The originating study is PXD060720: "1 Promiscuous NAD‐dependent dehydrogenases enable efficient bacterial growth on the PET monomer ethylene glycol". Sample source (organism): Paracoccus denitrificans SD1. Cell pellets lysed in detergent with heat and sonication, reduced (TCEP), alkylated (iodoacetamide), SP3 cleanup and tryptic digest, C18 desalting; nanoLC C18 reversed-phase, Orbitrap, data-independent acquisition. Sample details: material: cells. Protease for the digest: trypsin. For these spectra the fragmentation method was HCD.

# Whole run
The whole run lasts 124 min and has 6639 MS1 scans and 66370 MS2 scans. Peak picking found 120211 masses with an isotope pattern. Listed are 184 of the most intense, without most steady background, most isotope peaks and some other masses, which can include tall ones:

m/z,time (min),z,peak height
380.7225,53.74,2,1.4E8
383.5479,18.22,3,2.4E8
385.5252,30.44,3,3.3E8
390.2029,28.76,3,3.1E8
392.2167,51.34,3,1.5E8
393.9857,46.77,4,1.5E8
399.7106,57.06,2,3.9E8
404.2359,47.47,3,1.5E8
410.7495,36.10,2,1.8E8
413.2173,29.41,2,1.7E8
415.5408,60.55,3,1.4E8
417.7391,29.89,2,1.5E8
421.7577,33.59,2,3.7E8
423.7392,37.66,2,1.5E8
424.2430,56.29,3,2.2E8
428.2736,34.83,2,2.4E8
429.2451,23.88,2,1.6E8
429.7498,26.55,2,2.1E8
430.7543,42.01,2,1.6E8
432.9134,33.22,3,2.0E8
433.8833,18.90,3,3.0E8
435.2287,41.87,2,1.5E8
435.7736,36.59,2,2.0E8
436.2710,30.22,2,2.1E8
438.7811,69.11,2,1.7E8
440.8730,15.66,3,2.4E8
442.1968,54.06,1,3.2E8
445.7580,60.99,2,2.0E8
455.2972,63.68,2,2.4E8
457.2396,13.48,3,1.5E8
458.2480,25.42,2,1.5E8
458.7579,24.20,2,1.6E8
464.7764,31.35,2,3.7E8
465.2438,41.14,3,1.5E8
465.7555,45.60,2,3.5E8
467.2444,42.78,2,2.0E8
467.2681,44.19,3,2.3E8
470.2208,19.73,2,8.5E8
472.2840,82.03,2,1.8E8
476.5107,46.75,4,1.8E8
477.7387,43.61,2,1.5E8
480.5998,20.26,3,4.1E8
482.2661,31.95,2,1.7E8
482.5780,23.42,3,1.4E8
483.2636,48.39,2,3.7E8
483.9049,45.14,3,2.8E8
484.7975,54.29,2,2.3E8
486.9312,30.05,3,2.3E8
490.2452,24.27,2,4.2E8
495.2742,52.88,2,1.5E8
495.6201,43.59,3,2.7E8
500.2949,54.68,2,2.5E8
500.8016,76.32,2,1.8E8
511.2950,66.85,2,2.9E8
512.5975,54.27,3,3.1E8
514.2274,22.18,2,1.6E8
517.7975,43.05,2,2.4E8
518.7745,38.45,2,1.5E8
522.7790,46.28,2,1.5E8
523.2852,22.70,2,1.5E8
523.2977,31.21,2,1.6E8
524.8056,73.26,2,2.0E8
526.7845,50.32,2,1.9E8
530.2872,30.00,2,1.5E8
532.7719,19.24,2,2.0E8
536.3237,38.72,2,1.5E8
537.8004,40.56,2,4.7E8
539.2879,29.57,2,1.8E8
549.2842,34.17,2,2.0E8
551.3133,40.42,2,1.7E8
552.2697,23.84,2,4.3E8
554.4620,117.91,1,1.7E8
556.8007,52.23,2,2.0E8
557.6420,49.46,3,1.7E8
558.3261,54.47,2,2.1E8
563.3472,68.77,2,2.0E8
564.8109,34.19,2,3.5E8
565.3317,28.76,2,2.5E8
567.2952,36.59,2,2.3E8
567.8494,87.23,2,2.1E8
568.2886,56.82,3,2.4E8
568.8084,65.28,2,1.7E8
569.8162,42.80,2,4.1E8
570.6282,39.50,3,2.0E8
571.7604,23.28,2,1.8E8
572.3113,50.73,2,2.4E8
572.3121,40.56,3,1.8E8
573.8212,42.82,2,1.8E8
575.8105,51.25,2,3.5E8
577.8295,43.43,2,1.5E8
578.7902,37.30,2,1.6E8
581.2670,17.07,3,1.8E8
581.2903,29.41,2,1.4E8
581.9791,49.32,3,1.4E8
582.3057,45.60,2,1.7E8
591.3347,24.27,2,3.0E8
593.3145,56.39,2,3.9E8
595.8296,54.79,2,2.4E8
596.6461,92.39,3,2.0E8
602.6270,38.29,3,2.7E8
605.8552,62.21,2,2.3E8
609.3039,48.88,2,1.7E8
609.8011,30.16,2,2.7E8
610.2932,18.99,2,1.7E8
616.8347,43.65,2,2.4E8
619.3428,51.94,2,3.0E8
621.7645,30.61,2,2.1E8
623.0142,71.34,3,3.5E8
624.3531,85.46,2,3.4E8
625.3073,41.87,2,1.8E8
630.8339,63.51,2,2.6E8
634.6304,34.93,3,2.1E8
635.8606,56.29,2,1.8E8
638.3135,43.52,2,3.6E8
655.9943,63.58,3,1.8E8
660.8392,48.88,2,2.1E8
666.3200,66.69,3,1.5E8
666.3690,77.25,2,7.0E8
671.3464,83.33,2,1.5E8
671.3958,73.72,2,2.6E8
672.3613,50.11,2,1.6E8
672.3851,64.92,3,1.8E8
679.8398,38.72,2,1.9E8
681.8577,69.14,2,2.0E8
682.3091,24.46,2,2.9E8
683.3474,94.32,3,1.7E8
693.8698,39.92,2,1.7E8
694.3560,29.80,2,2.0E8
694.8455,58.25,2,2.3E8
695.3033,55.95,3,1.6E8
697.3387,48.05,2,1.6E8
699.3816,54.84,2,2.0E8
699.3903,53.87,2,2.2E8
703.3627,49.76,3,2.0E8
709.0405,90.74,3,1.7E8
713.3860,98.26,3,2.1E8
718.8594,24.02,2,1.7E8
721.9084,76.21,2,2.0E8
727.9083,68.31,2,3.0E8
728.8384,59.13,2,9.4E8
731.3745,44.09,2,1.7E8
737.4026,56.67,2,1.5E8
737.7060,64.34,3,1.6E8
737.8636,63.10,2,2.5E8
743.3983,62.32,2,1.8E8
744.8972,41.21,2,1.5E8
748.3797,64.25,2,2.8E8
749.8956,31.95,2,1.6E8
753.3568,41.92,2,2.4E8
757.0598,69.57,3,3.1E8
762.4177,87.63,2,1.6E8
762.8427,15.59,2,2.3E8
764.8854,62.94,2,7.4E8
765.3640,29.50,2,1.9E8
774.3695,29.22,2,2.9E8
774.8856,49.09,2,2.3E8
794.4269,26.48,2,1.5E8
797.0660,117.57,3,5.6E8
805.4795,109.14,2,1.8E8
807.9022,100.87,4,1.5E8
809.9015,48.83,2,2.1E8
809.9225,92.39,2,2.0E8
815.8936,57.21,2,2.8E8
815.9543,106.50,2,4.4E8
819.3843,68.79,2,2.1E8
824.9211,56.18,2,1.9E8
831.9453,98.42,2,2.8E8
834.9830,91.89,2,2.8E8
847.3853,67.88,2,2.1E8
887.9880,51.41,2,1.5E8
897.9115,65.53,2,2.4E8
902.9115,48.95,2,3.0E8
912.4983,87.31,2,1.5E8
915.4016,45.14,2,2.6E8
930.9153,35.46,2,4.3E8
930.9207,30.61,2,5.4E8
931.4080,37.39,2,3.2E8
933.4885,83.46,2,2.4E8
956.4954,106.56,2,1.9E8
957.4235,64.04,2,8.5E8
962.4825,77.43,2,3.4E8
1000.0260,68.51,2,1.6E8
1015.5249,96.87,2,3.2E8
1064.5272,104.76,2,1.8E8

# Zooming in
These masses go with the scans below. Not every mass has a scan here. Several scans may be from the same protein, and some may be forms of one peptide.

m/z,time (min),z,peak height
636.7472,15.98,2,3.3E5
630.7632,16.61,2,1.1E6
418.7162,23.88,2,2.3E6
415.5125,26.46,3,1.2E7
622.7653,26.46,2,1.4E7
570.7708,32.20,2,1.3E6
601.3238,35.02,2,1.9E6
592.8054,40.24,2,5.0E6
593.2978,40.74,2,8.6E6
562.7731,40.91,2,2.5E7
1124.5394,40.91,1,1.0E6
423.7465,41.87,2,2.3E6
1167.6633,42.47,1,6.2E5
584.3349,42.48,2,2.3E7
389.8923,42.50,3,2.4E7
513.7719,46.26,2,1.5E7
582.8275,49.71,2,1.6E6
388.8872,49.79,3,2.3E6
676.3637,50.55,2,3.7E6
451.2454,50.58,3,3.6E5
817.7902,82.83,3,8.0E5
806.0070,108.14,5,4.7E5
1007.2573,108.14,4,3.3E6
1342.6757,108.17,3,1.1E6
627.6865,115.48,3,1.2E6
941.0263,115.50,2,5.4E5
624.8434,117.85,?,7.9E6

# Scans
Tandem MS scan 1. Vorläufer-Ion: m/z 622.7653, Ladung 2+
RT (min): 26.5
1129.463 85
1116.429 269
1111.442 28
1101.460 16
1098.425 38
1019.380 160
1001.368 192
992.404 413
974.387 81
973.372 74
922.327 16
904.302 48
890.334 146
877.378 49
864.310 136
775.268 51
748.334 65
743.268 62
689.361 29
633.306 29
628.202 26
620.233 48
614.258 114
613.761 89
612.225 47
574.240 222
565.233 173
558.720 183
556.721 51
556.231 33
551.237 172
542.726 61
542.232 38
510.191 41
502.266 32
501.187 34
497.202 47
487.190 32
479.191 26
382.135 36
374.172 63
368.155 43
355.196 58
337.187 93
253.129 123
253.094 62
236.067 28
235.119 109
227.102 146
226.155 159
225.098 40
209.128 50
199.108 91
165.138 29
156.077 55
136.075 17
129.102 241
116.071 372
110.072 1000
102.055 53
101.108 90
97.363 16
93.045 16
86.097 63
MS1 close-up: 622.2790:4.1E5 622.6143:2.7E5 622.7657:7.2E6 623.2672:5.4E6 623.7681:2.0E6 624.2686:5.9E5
Peak annotations:
a1	101.108
E immonium	102.055
H immonium	110.072
y1	116.071
internal-PE-CO	199.108
b2-NH3	209.128
internal-DH-CO	225.098
b2	226.155
internal-PE	227.102
y2-H2O	235.119
internal-DH	253.094
y2	253.129
b3-H2O	337.187
b3	355.196
y3	368.155
internal-PEF	374.172
internal-EDH	382.135
y4-H2O	479.191
y4	497.202
y8-H2O++	501.187
b4	502.266
y8++	510.191
b9-H2O++	556.231
b9-NH3++	556.721
y9++	558.720
b9++	565.233
y5	612.225
prec-H2O++	613.761
prec-NH3++	614.258
b5	633.306
y6	743.268
b6	748.334
b7	877.378
y7	890.334
b8-H2O	974.387
b8	992.404
y8-H2O	1001.368
y8	1019.380
y9-H2O	1098.425
a9	1101.460
b9-H2O	1111.442
y9	1116.429
b9	1129.463
Candidates, best first:
1) KPEFMDEDHP: 99%
Protein: Glycine oxidase (Pden_0041, A1AY14)

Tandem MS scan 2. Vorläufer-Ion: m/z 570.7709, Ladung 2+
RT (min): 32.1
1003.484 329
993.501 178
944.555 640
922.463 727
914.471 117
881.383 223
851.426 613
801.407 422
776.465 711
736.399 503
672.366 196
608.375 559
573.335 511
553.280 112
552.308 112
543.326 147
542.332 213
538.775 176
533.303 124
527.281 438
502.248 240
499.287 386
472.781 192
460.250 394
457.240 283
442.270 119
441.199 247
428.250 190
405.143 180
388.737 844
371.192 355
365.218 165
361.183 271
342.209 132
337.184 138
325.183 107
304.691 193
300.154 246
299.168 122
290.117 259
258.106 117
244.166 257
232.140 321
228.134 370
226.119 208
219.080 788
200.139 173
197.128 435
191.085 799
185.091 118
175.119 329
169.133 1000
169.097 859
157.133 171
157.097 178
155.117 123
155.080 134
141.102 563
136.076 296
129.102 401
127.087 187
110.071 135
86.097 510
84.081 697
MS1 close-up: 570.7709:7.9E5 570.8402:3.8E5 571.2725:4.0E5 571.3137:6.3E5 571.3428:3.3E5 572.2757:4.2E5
Peak annotations:
L/I immonium	86.097
Y immonium	136.076
b2-CH4SO	155.080
y1	175.119
a2	191.085
b2	219.080
b3-CH4SO	226.119
y2	232.140
b3	290.117
y3	361.183
b4	405.143
y4	460.250
prec-CH4SO++	538.775
y5	573.335
y6	736.399
y7	851.426
y8	922.463
y9	993.501
Candidates, best first:
1) M[+15.9949]AADYLVEGR: 99%
Protein: Glycine oxidase (Pden_0041, A1AY14)

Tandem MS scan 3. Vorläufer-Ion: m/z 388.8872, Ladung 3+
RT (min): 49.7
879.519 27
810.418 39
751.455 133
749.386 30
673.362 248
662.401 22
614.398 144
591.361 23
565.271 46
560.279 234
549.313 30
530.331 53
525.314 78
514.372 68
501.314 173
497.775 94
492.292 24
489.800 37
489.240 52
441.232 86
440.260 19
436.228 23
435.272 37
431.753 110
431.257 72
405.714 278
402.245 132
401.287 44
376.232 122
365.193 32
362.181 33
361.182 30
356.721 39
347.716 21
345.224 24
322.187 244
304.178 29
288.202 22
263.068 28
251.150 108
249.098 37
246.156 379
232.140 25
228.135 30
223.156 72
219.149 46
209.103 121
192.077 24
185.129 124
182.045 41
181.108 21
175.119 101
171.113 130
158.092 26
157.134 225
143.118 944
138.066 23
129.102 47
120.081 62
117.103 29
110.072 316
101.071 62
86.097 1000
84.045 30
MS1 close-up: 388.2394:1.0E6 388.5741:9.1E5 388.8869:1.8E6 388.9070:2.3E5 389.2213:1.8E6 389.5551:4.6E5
Peak annotations:
Q-NH3 immonium	84.045
L/I immonium	86.097
Q immonium	101.071
H immonium	110.072
a2	143.118
y1-NH3	158.092
b2	171.113
y1	175.119
internal-AH-CO	181.108
internal-AH	209.103
internal-HL-CO	223.156
y2	246.156
internal-HL	251.150
internal-LAH	322.187
y3	361.182
y7++	405.714
internal-ILAH	435.272
y8++	441.232
y4	489.240
b5	492.292
y9++	497.775
y5	560.279
y6	673.362
y7	810.418
Candidates, best first:
1) GILAHLAQDAR: 99%
Protein: Transcriptional regulator, AsnC family (Pden_2322, A1B4G9)
Likely interfering peptide: LAVQHLVGLGR, charge 3, m/z 388.24; its peaks: b2 185.129, y2 232.140, y3 345.224, y4 402.245, y5 501.314, b5 549.313, y6 614.398, b6 662.401, y7 751.455, y8 879.519

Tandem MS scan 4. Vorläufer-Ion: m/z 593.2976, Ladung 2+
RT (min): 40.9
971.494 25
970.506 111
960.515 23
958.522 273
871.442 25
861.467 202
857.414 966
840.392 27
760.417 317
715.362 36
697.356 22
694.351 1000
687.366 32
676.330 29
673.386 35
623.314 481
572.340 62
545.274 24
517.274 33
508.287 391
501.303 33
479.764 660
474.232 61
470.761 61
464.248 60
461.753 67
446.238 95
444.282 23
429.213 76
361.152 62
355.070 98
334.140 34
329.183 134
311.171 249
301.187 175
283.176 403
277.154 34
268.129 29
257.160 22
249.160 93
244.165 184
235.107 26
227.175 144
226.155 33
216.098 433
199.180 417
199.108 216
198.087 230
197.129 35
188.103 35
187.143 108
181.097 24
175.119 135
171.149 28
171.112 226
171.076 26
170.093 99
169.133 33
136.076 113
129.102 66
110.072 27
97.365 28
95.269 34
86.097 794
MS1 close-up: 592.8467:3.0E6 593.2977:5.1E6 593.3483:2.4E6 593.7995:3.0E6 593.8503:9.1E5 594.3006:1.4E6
Peak annotations:
L/I immonium	86.097
Y immonium	136.076
internal-GL	171.112
y1	175.119
a3	188.103
b3-H2O	198.087
b3	216.098
internal-YA	235.107
internal-LY-CO	249.160
internal-LY	277.154
a4	301.187
b4-H2O	311.171
b4	329.183
y7++	429.213
b5-H2O	474.232
y4	508.287
b6-H2O	545.274
y5	623.314
y6	694.351
y7-NH3	840.392
y7	857.414
y8	970.506
Candidates, best first:
1) GGTLYAN[+0.9840]GLYR: 99%
Protein: Glycine oxidase (Pden_0041, A1AY14)

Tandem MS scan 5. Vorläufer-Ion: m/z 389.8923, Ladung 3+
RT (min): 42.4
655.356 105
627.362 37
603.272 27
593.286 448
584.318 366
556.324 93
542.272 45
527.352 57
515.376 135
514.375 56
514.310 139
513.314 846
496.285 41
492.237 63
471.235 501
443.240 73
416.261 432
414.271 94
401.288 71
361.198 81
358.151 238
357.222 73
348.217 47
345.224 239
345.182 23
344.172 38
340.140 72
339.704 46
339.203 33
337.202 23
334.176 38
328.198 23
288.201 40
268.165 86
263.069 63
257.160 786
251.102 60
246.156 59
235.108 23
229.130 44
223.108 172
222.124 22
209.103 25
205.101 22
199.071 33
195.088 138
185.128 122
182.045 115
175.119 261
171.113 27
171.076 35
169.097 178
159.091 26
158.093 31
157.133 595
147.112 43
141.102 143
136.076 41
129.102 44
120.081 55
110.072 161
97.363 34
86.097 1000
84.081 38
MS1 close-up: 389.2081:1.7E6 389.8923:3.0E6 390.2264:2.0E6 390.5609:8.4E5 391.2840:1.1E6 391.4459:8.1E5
Peak annotations:
L/I immonium	86.097
H immonium	110.072
Y immonium	136.076
internal-AP-CO	141.102
internal-LA-CO	157.133
y1-NH3	158.093
internal-AP	169.097
internal-AV	171.113
y1	175.119
internal-LA	185.128
b2	195.088
y2-NH3	229.130
y2	246.156
y5++	257.160
internal-PAV	268.165
y3-NH3	328.198
internal-GYL	334.176
internal-APAV	339.203
b3-H2O	340.140
y3	345.224
b3	358.151
y4	416.261
a4	443.240
b4	471.235
y5-NH3	496.285
y5	513.314
a5	556.324
b5	584.318
a6	627.362
b6	655.356
Candidates, best first:
1) HGYLLAPAVAR: 99%
Protein: Glycine oxidase (Pden_0041, A1AY14)

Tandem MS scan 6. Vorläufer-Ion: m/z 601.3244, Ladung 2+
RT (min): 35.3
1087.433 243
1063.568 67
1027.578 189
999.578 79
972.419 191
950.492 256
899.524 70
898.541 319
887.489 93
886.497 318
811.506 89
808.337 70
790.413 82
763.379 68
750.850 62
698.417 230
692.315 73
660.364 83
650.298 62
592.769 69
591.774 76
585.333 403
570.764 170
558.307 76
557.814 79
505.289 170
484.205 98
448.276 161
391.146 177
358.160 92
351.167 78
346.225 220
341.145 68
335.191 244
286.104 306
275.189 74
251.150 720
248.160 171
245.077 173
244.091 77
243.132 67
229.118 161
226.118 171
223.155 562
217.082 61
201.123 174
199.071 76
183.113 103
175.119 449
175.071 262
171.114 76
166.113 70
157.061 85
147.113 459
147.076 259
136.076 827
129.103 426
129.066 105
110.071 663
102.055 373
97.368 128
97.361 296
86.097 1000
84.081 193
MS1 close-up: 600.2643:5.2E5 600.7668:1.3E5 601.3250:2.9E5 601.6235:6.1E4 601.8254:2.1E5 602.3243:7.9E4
Peak annotations:
K-NH3 immonium	84.081
L/I immonium	86.097
E immonium	102.055
H immonium	110.071
y1-H2O	129.103
a2	147.076
y1	147.113
b2-H2O	157.061
b2	175.071
y2	248.160
b3-H2O	286.104
y3	335.191
b4	391.146
y4	448.276
y9-H2O++	505.289
y10++	557.814
y5	585.333
y6	698.417
y7	811.506
y8	898.541
y9	1027.578
Candidates, best first:
1) SSESLIHLSTK: 99%
Protein: Transcriptional regulator, AsnC family (Pden_2322, A1B4G9)

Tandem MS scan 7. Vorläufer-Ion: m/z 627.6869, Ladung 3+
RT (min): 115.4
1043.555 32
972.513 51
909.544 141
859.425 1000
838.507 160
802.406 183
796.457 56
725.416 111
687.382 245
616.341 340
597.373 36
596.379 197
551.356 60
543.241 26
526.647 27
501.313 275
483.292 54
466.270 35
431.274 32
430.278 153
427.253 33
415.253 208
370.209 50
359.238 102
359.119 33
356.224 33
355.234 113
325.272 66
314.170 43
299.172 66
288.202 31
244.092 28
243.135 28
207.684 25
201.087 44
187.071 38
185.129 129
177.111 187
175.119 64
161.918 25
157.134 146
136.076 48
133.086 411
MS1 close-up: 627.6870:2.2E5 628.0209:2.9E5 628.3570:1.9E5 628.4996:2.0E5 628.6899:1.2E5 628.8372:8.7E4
Peak annotations:
a2	157.134
y1	175.119
b2	185.129
internal-DA	187.071
internal-EA	201.087
internal-LE	243.135
internal-GDA	244.092
y2	288.202
internal-LGQ	299.172
internal-LEA	314.170
b4	355.234
internal-GDAD	359.119
y3	359.238
internal-ALGQ	370.209
internal-LLEA	427.253
y4	430.278
b5-NH3	466.270
b5	483.292
y5	501.313
b6	596.379
y6	616.341
y7	687.382
y8	802.406
b8	838.507
y9	859.425
b9	909.544
y10	972.513
y11	1043.555
Candidates, best first:
1) IALGQLLEAIGDADAAALR: 99%
Protein: Acetolactate synthase, large subunit (Pden_1092, A1B106)

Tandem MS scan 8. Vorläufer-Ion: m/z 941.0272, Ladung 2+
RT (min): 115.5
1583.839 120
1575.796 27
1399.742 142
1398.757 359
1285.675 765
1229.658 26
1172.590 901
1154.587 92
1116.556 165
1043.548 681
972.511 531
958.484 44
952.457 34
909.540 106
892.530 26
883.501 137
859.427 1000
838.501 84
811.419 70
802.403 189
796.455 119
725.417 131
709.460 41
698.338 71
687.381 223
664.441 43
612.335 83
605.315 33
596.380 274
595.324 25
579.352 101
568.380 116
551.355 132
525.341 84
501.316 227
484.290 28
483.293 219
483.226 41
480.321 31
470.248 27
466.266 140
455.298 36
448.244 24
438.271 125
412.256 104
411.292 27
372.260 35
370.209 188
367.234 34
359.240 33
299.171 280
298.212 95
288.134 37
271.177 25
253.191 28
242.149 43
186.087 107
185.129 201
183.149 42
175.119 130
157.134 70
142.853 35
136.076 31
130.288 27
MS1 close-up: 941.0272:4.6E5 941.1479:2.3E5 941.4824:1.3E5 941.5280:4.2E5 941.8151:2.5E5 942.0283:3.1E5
Same neutral mass as scan 7, in a different charge state and at about the same time. Shared peaks include scan 7's y1, y3, y5, y7, y8, y9, y10 and y11.
Peak annotations:
a2	157.134
y1	175.119
b2	185.129
internal-GQ	186.087
internal-QL	242.149
y2-NH3	271.177
b3	298.212
internal-LGQ	299.171
y3	359.240
internal-ALGQ	370.209
internal-LGQL	412.256
a5	455.298
b5-NH3	466.266
b5	483.293
y5-NH3	484.290
y5	501.316
a6	568.380
b6-NH3	579.352
b6	596.380
y7	687.381
b7	709.460
y8	802.403
b8	838.501
y9	859.427
b9	909.540
y10	972.511
y11	1043.548
y12-H2O	1154.587
y12	1172.590
y13	1285.675
y14	1398.757
y16	1583.839
Candidates, best first:
1) IALGQLLEAIGDADAAALR: 99%
Protein: Acetolactate synthase, large subunit (Pden_1092, A1B106)

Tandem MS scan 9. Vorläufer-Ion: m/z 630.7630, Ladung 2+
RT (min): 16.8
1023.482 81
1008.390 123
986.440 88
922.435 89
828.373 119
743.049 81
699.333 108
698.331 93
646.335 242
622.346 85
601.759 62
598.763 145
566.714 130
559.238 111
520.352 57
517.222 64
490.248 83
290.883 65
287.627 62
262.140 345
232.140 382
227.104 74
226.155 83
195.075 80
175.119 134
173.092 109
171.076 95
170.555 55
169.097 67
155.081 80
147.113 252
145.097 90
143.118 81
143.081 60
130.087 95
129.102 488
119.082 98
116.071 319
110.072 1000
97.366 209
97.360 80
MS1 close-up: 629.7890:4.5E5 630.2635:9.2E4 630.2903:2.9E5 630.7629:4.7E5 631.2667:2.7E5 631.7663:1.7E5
Compared with scan 1, this peptide measures about 16.00 Da heavier. Shared peaks include scan 1's b2 and y1. Moved by the same mass, divided by the ion's charge: that scan's b8 to 1008.390, y9++ to 566.714.
Peak annotations:
H immonium	110.072
y1	116.071
b2	226.155
y9++	566.714
prec-CH4SO++	598.763
b8	1008.390
Candidates, best first:
1) KPEFM[+15.9949]DEDHP: 90%
Protein: Glycine oxidase (Pden_0041, A1AY14)

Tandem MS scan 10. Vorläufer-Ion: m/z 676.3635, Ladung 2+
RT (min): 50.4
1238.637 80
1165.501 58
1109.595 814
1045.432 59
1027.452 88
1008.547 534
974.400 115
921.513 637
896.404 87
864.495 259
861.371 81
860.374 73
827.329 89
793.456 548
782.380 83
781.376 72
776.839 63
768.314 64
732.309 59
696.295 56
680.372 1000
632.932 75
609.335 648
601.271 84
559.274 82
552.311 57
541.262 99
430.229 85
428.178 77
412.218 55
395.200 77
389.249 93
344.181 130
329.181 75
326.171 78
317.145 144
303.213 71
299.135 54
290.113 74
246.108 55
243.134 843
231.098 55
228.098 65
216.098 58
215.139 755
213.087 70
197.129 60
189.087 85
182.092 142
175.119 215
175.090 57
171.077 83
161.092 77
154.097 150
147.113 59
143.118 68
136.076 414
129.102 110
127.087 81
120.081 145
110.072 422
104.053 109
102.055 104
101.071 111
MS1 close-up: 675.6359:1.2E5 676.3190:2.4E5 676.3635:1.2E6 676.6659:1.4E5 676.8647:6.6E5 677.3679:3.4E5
Peak annotations:
E immonium	102.055
Y immonium	136.076
internal-TS-CO	161.092
internal-TS-H2O	171.077
y1	175.119
internal-TS	189.087
internal-ET-H2O	213.087
a2	215.139
internal-SGA	216.098
internal-TSG-H2O	228.098
internal-ET	231.098
b2	243.134
internal-TSG	246.108
internal-TSGA	317.145
b3-H2O	326.171
internal-SGAI	329.181
b3	344.181
y3	389.249
b6-H2O	541.262
y4	552.311
b6	559.274
y5	609.335
y6	680.372
y7	793.456
y8	864.495
y9	921.513
y10	1008.547
y11	1109.595
y12	1238.637
Candidates, best first:
1) LETSGAIAGYTLR: 99%
Protein: Transcriptional regulator, AsnC family (Pden_2322, A1B4G9)

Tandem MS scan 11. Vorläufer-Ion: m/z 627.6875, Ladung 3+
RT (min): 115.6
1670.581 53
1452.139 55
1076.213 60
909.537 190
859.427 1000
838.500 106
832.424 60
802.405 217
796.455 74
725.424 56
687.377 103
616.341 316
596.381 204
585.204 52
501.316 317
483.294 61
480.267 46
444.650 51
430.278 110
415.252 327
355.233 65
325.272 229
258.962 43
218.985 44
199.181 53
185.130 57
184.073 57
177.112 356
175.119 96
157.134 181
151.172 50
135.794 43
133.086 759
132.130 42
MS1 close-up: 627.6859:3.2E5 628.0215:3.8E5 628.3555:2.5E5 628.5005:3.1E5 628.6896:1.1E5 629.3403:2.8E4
Same neutral mass as scan 8, at another charge and at about the same time. Shared peaks include scan 8's b6, b8, b9, y1, y5, y7, y8 and y9.
Peak annotations:
a2	157.134
y1	175.119
b2	185.130
b4	355.233
y4	430.278
b5	483.294
y5	501.316
b6	596.381
y6	616.341
y7	687.377
y8	802.405
b8	838.500
y9	859.427
b9	909.537
Candidates, best first:
1) IALGQLLEAIGDADAAALR: 99%
Protein: Acetolactate synthase, large subunit (Pden_1092, A1B106)

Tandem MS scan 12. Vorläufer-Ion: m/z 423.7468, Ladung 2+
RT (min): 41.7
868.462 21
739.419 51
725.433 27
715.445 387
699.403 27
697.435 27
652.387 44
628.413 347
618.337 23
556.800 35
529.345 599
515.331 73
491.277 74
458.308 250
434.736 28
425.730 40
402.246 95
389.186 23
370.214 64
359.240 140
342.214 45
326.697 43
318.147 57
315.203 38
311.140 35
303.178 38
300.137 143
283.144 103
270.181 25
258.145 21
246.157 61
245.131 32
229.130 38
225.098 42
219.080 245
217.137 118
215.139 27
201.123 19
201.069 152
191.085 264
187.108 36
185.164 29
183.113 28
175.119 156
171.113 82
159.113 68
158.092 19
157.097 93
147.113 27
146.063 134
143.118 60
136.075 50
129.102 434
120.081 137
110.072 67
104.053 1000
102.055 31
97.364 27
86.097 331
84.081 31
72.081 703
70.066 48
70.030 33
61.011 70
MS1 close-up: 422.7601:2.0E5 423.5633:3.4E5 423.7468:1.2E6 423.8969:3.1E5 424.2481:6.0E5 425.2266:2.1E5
Peak annotations:
V immonium	72.081
L/I immonium	86.097
M immonium	104.053
internal-VA-CO	143.118
y1-NH3	158.092
internal-SV-CO	159.113
internal-VA	171.113
y1	175.119
internal-SV	187.108
a2	191.085
b2-H2O	201.069
b2	219.080
y2-NH3	229.130
y2	246.157
internal-SVA	258.145
internal-VAV	270.181
b3-H2O	300.137
b3	318.147
y3-NH3	342.214
y3	359.240
b4	389.186
y4	458.308
y5	529.345
y6	628.413
y7-H2O	697.435
y7	715.445
Candidates, best first:
1) MSVAVLAR: 99%
Protein: Transcriptional regulator, AsnC family (Pden_2322, A1B4G9)
Likely interfering peptide: GVMLESHLVAGR, charge 3, m/z 423.56; its peaks: b2 157.097, y3 303.178, y4 402.246, y5 515.331, y6 652.387, y7 739.419, y8 868.462

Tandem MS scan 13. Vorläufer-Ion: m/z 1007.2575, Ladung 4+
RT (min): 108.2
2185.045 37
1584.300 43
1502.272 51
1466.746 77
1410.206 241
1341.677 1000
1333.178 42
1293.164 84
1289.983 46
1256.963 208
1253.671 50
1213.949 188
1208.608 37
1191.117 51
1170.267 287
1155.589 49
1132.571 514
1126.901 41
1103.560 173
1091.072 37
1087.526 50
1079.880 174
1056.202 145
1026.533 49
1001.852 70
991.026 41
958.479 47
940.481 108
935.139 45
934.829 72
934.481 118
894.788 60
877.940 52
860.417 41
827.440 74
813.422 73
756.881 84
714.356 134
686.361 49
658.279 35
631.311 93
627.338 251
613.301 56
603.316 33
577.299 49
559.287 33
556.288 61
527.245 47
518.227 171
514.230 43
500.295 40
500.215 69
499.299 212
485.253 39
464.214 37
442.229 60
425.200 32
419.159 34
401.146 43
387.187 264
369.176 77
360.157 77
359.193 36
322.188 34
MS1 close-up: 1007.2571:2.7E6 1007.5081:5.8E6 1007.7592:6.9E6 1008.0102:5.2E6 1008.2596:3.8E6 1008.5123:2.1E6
Peak annotations:
internal-ALH	322.188
a4	359.193
internal-VEM	360.157
b4-H2O	369.176
b4	387.187
internal-YALH	485.253
y4	499.299
b5-H2O	500.215
b5	518.227
a6	603.316
b6-H2O	613.301
y11++	627.338
b6	631.311
y14++	756.881
y15++	813.422
b9	860.417
y16++	877.940
y25+++	894.788
y17++	934.481
y26+++	940.481
y18++	991.026
y28+++	1001.852
y9	1026.533
y29+++	1056.202
y30+++	1079.880
y20++	1091.072
y31+++	1103.560
y32+++	1132.571
y21++	1155.589
y33+++	1170.267
y22++	1191.117
y34+++	1213.949
y11	1253.671
y35+++	1256.963
y36+++	1289.983
y25++	1341.677
y26++	1410.206
y27++	1466.746
y28++	1502.272
Candidates, best first:
1) SAVEMLSAAYALHPGFAEAEILELGSDARPAFPDNLPR: 99%
Protein: Glycine oxidase (Pden_0041, A1AY14)

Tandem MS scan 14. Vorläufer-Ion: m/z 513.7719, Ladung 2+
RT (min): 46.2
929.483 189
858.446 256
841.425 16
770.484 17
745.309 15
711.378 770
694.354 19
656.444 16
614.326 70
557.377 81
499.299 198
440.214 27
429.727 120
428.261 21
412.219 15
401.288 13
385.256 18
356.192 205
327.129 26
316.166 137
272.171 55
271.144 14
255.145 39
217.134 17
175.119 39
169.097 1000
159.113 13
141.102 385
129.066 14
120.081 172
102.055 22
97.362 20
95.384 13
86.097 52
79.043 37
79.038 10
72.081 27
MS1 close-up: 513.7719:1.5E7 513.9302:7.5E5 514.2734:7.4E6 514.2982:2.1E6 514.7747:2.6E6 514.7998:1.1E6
Peak annotations:
L/I immonium	86.097
F immonium	120.081
a2	141.102
b2	169.097
y1	175.119
y2-NH3	255.145
y2	272.171
b3	316.166
internal-PDN	327.129
y6++	356.192
y3	385.256
y7++	429.727
internal-PDNL	440.214
y4	499.299
y5	614.326
y6-NH3	694.354
y6	711.378
y7-NH3	841.425
y7	858.446
y8	929.483
Candidates, best first:
1) PAFPDNLPR: 99%
Protein: Glycine oxidase (Pden_0041, A1AY14)

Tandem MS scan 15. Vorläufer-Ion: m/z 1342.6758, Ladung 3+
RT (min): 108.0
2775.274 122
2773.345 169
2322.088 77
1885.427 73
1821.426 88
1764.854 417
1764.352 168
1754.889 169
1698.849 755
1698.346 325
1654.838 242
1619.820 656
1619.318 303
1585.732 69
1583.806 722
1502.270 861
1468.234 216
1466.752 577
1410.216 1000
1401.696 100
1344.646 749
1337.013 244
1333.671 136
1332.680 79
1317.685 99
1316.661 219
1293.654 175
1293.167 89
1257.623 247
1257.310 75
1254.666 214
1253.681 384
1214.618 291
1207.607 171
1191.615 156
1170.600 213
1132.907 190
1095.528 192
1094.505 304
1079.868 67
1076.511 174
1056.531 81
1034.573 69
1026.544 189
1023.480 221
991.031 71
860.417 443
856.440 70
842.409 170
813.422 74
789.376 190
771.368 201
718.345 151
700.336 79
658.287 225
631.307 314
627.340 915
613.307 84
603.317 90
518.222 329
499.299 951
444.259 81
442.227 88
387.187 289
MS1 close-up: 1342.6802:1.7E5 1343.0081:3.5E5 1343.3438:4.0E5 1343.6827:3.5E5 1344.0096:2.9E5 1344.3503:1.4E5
Same neutral mass as scan 13, in a different charge state and at about the same time. Recurring here: scan 13's y9, y11, y11++, y15++, y18++, y26++, y27++ and y28++.
Peak annotations:
b4	387.187
y4	499.299
b5	518.222
a6	603.317
b6-H2O	613.307
y11++	627.340
b6	631.307
b7-H2O	700.336
b7	718.345
b8-H2O	771.368
b8	789.376
y15++	813.422
b9-H2O	842.409
b9	860.417
y18++	991.031
b10	1023.480
y9	1026.544
b11-H2O	1076.511
b11	1094.505
b12	1207.607
y11	1253.681
b24++	1257.623
y24++	1293.167
a13	1316.661
y25-H2O++	1332.680
prec-NH3+++	1337.013
b13	1344.646
y26-NH3++	1401.696
y26++	1410.216
y27++	1466.752
y28++	1502.270
y29++	1583.806
y30++	1619.318
y30++ isotope	1619.820
y31++	1654.838
y32++	1698.346
b17-H2O	1698.849
y16	1754.889
b34++	1764.352
b34++ isotope	1764.854
b27	2773.345
Candidates, best first:
1) SAVEMLSAAYALHPGFAEAEILELGSDARPAFPDNLPR: 90%
Protein: Glycine oxidase (Pden_0041, A1AY14)

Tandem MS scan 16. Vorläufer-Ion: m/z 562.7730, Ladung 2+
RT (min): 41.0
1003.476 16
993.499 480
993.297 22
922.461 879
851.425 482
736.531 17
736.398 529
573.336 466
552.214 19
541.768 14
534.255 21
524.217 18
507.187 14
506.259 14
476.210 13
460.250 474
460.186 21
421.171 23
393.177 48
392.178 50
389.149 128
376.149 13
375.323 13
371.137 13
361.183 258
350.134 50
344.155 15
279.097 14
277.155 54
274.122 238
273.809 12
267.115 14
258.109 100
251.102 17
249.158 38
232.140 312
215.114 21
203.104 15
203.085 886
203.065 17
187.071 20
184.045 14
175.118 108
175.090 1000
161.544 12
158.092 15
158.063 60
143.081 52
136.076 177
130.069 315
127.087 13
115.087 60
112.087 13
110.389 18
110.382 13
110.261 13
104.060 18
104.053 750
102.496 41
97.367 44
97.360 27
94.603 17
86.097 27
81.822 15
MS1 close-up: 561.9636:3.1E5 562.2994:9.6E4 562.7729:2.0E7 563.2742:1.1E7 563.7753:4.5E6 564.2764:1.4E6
Relative to scan 2, the neutral mass is about 16.00 Da lighter. Recurring here: scan 2's y2, y3, y4, y5, y6, y7, y8 and y9. Shifted by that mass: that scan's b2 to 203.085, b3 to 274.122, b4 to 389.149.
Peak annotations:
L/I immonium	86.097
M immonium	104.053
R-NH3 immonium	112.087
internal-AA-CO	115.087
Y immonium	136.076
internal-AA	143.081
y1-NH3	158.092
a2	175.090
y1	175.118
internal-AD	187.071
b2	203.085
y2-NH3	215.114
y2	232.140
internal-YL-CO	249.158
internal-DY-CO	251.102
internal-AAD	258.109
b3	274.122
internal-YL	277.155
internal-DY	279.097
y3-NH3	344.155
internal-ADY	350.134
y3	361.183
b4-H2O	371.137
b4	389.149
internal-DYL	392.178
internal-AADY	421.171
y4	460.250
a5	524.217
b5	552.214
y5	573.336
y6	736.398
y7	851.425
y8	922.461
y9	993.499
Candidates, best first:
1) MAADYLVEGR: 99%
Protein: Glycine oxidase (Pden_0041, A1AY14)

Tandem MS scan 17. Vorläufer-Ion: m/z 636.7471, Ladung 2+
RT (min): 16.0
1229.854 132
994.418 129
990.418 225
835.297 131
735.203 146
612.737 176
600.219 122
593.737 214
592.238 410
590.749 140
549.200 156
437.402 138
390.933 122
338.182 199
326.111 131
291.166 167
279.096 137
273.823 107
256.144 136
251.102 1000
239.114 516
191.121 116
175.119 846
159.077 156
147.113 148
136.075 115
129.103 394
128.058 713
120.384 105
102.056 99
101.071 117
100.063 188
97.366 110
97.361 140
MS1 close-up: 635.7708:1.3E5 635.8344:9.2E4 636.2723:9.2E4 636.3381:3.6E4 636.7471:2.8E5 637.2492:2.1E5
Peak annotations: -
Candidates, best first: not identified

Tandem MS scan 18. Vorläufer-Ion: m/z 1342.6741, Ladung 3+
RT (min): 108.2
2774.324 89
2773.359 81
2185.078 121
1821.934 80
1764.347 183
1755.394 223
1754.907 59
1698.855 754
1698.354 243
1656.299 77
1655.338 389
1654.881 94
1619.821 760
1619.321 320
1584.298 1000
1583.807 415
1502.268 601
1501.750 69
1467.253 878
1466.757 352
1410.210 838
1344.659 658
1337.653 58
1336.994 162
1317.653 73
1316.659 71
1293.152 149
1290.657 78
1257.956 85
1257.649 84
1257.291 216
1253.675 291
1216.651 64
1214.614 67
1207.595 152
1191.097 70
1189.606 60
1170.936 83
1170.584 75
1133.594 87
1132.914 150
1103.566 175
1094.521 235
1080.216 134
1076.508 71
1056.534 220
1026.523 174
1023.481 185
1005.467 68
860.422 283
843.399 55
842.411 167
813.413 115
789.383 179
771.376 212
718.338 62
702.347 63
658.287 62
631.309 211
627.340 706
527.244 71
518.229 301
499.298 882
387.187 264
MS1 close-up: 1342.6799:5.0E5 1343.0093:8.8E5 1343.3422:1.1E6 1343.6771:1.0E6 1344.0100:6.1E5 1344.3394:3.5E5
Same neutral mass as scan 13, at another charge and at about the same time. The peaks in common include scan 13's y9, y11, y11++, y15++, y22++, y26++, y27++ and y28++.
Peak annotations:
b4	387.187
y4	499.298
b5	518.229
y11++	627.340
b6	631.309
b7	718.338
b8-H2O	771.376
b8	789.383
y15++	813.413
b9-H2O	842.411
b9	860.422
b10-H2O	1005.467
b10	1023.481
y9	1026.523
b11-H2O	1076.508
b11	1094.521
b12-H2O	1189.606
y22++	1191.097
b12	1207.595
y11	1253.675
b24++	1257.649
y24++	1293.152
a13	1316.659
a13 isotope	1317.653
prec-NH3+++	1336.994
b13	1344.659
y26++	1410.210
y27++	1466.757
y27++ isotope	1467.253
y28++	1502.268
y29++	1583.807
y29++ isotope	1584.298
y30++	1619.321
y30++ isotope	1619.821
y32++	1698.354
b17-H2O	1698.855
y16	1754.907
b34++	1764.347
b27	2773.359
Candidates, best first:
1) SAVEMLSAAYALHPGFAEAEILELGSDARPAFPDNLPR: 90%
Protein: Glycine oxidase (Pden_0041, A1AY14)

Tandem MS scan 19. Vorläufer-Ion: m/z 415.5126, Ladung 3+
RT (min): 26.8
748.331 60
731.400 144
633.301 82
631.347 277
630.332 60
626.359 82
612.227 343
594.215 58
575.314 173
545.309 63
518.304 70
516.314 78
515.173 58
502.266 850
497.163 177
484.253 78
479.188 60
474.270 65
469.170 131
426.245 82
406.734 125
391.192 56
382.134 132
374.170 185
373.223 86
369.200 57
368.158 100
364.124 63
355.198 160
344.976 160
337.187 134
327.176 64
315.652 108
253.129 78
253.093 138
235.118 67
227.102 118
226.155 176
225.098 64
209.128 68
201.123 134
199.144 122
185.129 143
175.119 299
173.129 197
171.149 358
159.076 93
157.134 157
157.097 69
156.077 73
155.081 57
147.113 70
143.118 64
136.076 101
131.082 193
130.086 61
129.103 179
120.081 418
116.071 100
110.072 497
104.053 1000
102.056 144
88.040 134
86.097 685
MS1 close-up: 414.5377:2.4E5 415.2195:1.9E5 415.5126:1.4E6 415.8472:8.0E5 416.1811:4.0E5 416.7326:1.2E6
The same neutral mass as scan 1, at another charge and at about the same time. Recurring here: that scan's b3, b4, b5, b6, y1, y2, y3 and y5.
Peak annotations:
D immonium	88.040
E immonium	102.056
M immonium	104.053
H immonium	110.072
y1	116.071
F immonium	120.081
b2-NH3	209.128
internal-DH-CO	225.098
b2	226.155
internal-PE	227.102
y2-H2O	235.118
internal-DH	253.093
y2	253.129
b3-H2O	337.187
b3	355.198
internal-EDH-H2O	364.124
y3	368.158
internal-PEF	374.170
internal-EDH	382.134
a4	474.270
y4-H2O	479.188
b4-H2O	484.253
internal-DEDH	497.163
b4	502.266
y5-H2O	594.215
y5	612.227
b5	633.301
b6	748.331
Candidates, best first:
1) KPEFMDEDHP: 99%
Protein: Glycine oxidase (Pden_0041, A1AY14)

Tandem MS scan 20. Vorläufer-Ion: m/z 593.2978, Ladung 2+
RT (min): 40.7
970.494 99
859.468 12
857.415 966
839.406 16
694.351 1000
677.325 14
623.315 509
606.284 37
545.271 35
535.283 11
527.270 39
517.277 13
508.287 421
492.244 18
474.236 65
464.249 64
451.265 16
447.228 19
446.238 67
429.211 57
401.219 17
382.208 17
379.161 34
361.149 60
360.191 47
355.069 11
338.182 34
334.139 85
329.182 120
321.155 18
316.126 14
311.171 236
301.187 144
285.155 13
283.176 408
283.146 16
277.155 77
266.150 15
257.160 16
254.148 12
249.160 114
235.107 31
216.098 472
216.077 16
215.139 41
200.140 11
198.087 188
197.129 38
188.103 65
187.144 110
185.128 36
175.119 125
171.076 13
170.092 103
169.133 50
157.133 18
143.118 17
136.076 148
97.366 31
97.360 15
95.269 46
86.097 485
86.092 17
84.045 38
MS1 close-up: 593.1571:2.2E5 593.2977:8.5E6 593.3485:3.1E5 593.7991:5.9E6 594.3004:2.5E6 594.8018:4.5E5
The same precursor as scan 4 and at about the same time. Shared peaks include that scan's b4, y1, y4, y5, y6, y7, y7++ and y8.
Peak annotations:
L/I immonium	86.097
Y immonium	136.076
y1	175.119
internal-TL-CO	187.144
a3	188.103
internal-TL-H2O	197.129
b3-H2O	198.087
internal-TL	215.139
b3	216.098
internal-YA	235.107
internal-LY-CO	249.160
internal-LY	277.155
a4	301.187
b4-H2O	311.171
y2-NH3	321.155
b4	329.182
y2	338.182
y7++	429.211
y3	451.265
a5	464.249
b5-H2O	474.236
b5	492.244
y4	508.287
y9-H2O++	527.270
b6-H2O	545.271
y5-NH3	606.284
y5	623.315
y6-NH3	677.325
y6	694.351
y7	857.415
y8	970.494
Candidates, best first:
1) GGTLYAN[+0.9840]GLYR: 99%
Protein: Glycine oxidase (Pden_0041, A1AY14)

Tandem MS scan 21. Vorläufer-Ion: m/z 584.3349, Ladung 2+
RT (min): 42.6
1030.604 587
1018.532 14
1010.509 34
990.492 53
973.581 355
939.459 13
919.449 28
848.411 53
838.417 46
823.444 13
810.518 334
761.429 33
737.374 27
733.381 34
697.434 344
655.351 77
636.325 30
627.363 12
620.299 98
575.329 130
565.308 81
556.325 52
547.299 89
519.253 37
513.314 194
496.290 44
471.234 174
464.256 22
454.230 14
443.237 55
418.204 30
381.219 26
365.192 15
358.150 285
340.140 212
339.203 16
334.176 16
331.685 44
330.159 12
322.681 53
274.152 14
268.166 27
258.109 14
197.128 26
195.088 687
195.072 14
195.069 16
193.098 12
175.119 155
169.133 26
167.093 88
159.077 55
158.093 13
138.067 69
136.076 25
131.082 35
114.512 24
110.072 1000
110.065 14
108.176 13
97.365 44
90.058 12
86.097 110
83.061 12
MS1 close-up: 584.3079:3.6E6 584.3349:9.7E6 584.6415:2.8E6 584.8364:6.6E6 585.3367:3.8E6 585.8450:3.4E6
The same neutral mass as scan 5, at another charge and at about the same time. Shared peaks include that scan's b2, b3, b4, b6, y1 and y5.
Peak annotations:
L/I immonium	86.097
H immonium	110.072
Y immonium	136.076
y1-NH3	158.093
a2	167.093
y1	175.119
b2	195.088
internal-PAV	268.166
a3	330.159
internal-GYL	334.176
internal-APAV	339.203
b3-H2O	340.140
b3	358.150
a4	443.237
b4	471.234
y5-NH3	496.290
y5	513.314
prec-H2O++	575.329
a6	627.363
b6	655.351
y7	697.434
y8	810.518
b8	823.444
y9	973.581
y10	1030.604
Candidates, best first:
1) HGYLLAPAVAR: 99%
Protein: Glycine oxidase (Pden_0041, A1AY14)

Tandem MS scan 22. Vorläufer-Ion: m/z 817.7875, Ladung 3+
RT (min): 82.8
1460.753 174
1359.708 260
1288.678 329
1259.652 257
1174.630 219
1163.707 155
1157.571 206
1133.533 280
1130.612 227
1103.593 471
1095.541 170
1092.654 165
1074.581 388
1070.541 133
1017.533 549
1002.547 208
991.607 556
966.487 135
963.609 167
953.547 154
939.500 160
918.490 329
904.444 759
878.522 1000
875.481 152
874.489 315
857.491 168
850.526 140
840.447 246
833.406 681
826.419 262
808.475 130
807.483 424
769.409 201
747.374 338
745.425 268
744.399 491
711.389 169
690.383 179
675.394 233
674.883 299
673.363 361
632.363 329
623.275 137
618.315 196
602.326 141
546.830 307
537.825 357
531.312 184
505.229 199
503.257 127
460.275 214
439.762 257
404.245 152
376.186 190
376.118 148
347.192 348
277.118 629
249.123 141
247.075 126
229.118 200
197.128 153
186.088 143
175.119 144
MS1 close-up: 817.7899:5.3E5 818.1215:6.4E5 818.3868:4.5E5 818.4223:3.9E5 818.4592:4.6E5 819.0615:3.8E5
Peak annotations:
internal-AGG	186.088
y3	347.192
b9++	404.245
b10++	439.762
y4	460.275
y5	531.312
b12-H2O++	537.825
b12++	546.830
y6	632.363
b15++	674.883
b9	807.483
a10	850.526
y8	874.489
b10	878.522
a11	963.609
b11	991.607
y9	1002.547
b12	1092.654
y10	1103.593
y11	1174.630
y12	1288.678
y13	1359.708
y14	1460.753
Candidates, best first:
1) RPVIVAGGGAITANATQELTALAEK: 99%
Protein: Acetolactate synthase, large subunit (Pden_1092, A1B106)
Likely interfering peptide: FEVELIAPIAM[+15.9949]EEK, charge 2, m/z 817.92; its peaks: b2 277.118, b3 376.186, b4 505.229, b5 618.315, y7 833.406, y8 904.444, y9 1017.533, y10 1130.612, y11 1259.652

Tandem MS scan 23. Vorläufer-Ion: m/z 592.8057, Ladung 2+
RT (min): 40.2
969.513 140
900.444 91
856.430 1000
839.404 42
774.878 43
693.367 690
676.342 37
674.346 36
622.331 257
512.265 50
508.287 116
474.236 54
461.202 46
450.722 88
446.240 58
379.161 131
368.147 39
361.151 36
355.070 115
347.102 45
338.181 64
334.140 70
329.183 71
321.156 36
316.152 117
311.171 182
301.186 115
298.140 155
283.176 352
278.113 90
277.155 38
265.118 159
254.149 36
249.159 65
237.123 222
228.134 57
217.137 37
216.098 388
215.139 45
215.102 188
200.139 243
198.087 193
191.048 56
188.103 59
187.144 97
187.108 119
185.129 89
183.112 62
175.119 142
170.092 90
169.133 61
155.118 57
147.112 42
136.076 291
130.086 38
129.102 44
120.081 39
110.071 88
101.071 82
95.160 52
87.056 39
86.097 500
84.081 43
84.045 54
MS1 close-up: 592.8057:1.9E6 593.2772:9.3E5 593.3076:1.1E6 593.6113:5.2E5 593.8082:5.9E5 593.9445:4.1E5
Against scan 4, the neutral mass is about 0.98 Da lighter. Recurring here: that scan's b3, b4, y1 and y4. Moved by the same mass: that scan's y5 to 622.331, y6 to 693.367, y7 to 856.430, y8 to 969.513.
Peak annotations:
L/I immonium	86.097
a2	87.056
Y immonium	136.076
y1	175.119
internal-TL-CO	187.144
a3	188.103
b3-H2O	198.087
internal-TL	215.139
b3	216.098
internal-LY-CO	249.159
internal-LY	277.155
a4	301.186
b4-H2O	311.171
y2-NH3	321.156
b4	329.183
y2	338.181
b5-H2O	474.236
y4	508.287
y5	622.331
y6-NH3	676.342
y6	693.367
y7-NH3	839.404
y7	856.430
y8	969.513
Candidates, best first:
1) GGTLYANGLYR: 99%
Protein: Glycine oxidase (Pden_0041, A1AY14)

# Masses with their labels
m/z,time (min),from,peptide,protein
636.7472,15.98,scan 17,no label,-
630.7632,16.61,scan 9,KPEFM[+15.9949]DEDHP,Glycine oxidase (A1AY14)
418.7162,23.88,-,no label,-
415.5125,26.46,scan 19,KPEFMDEDHP,Glycine oxidase (A1AY14)
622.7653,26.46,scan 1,KPEFMDEDHP,Glycine oxidase (A1AY14)
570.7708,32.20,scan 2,M[+15.9949]AADYLVEGR,Glycine oxidase (A1AY14)
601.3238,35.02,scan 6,SSESLIHLSTK,"Transcriptional regulator, AsnC family (A1B4G9)"
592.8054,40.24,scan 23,GGTLYANGLYR,Glycine oxidase (A1AY14)
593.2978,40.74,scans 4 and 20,GGTLYAN[+0.9840]GLYR,Glycine oxidase (A1AY14)
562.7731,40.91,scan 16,MAADYLVEGR,Glycine oxidase (A1AY14)
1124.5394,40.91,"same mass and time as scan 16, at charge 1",MAADYLVEGR,Glycine oxidase (A1AY14)
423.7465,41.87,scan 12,MSVAVLAR,"Transcriptional regulator, AsnC family (A1B4G9)"
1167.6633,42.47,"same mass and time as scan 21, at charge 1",HGYLLAPAVAR,Glycine oxidase (A1AY14)
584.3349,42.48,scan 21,HGYLLAPAVAR,Glycine oxidase (A1AY14)
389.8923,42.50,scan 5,HGYLLAPAVAR,Glycine oxidase (A1AY14)
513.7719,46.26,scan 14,PAFPDNLPR,Glycine oxidase (A1AY14)
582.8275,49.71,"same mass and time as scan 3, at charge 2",GILAHLAQDAR,"Transcriptional regulator, AsnC family (A1B4G9)"
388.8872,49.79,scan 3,GILAHLAQDAR,"Transcriptional regulator, AsnC family (A1B4G9)"
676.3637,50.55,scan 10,LETSGAIAGYTLR,"Transcriptional regulator, AsnC family (A1B4G9)"
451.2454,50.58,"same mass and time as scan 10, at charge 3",LETSGAIAGYTLR,"Transcriptional regulator, AsnC family (A1B4G9)"
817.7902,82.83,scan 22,RPVIVAGGGAITANATQELTALAEK,"Acetolactate synthase, large subunit (A1B106)"
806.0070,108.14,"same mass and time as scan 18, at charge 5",SAVEMLSAAYALHPGFAEAEILELGSDARPAFPDNLPR,Glycine oxidase (A1AY14)
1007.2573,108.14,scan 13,SAVEMLSAAYALHPGFAEAEILELGSDARPAFPDNLPR,Glycine oxidase (A1AY14)
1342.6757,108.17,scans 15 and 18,SAVEMLSAAYALHPGFAEAEILELGSDARPAFPDNLPR,Glycine oxidase (A1AY14)
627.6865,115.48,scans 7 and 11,IALGQLLEAIGDADAAALR,"Acetolactate synthase, large subunit (A1B106)"
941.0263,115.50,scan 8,IALGQLLEAIGDADAAALR,"Acetolactate synthase, large subunit (A1B106)"
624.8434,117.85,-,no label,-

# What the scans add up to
- Scans 1, 2, 4, 5, 9, 13, 14, 15, 16, 18, 19, 20, 21 and 23: 6 peptides of Glycine oxidase (Pden_0041, A1AY14). These scans cover residues 242-279 and 284-325 of its 325 residues.
- Scans 3, 6, 10 and 12: 4 peptides of Transcriptional regulator, AsnC family (Pden_2322, A1B4G9). These scans cover residues 7-25, 41-53 and 128-138 of its 143 residues.
- Scans 7, 8, 11 and 22: 2 peptides of Acetolactate synthase, large subunit (Pden_1092, A1B106). These scans cover residues 211-235 and 333-351 of its 600 residues.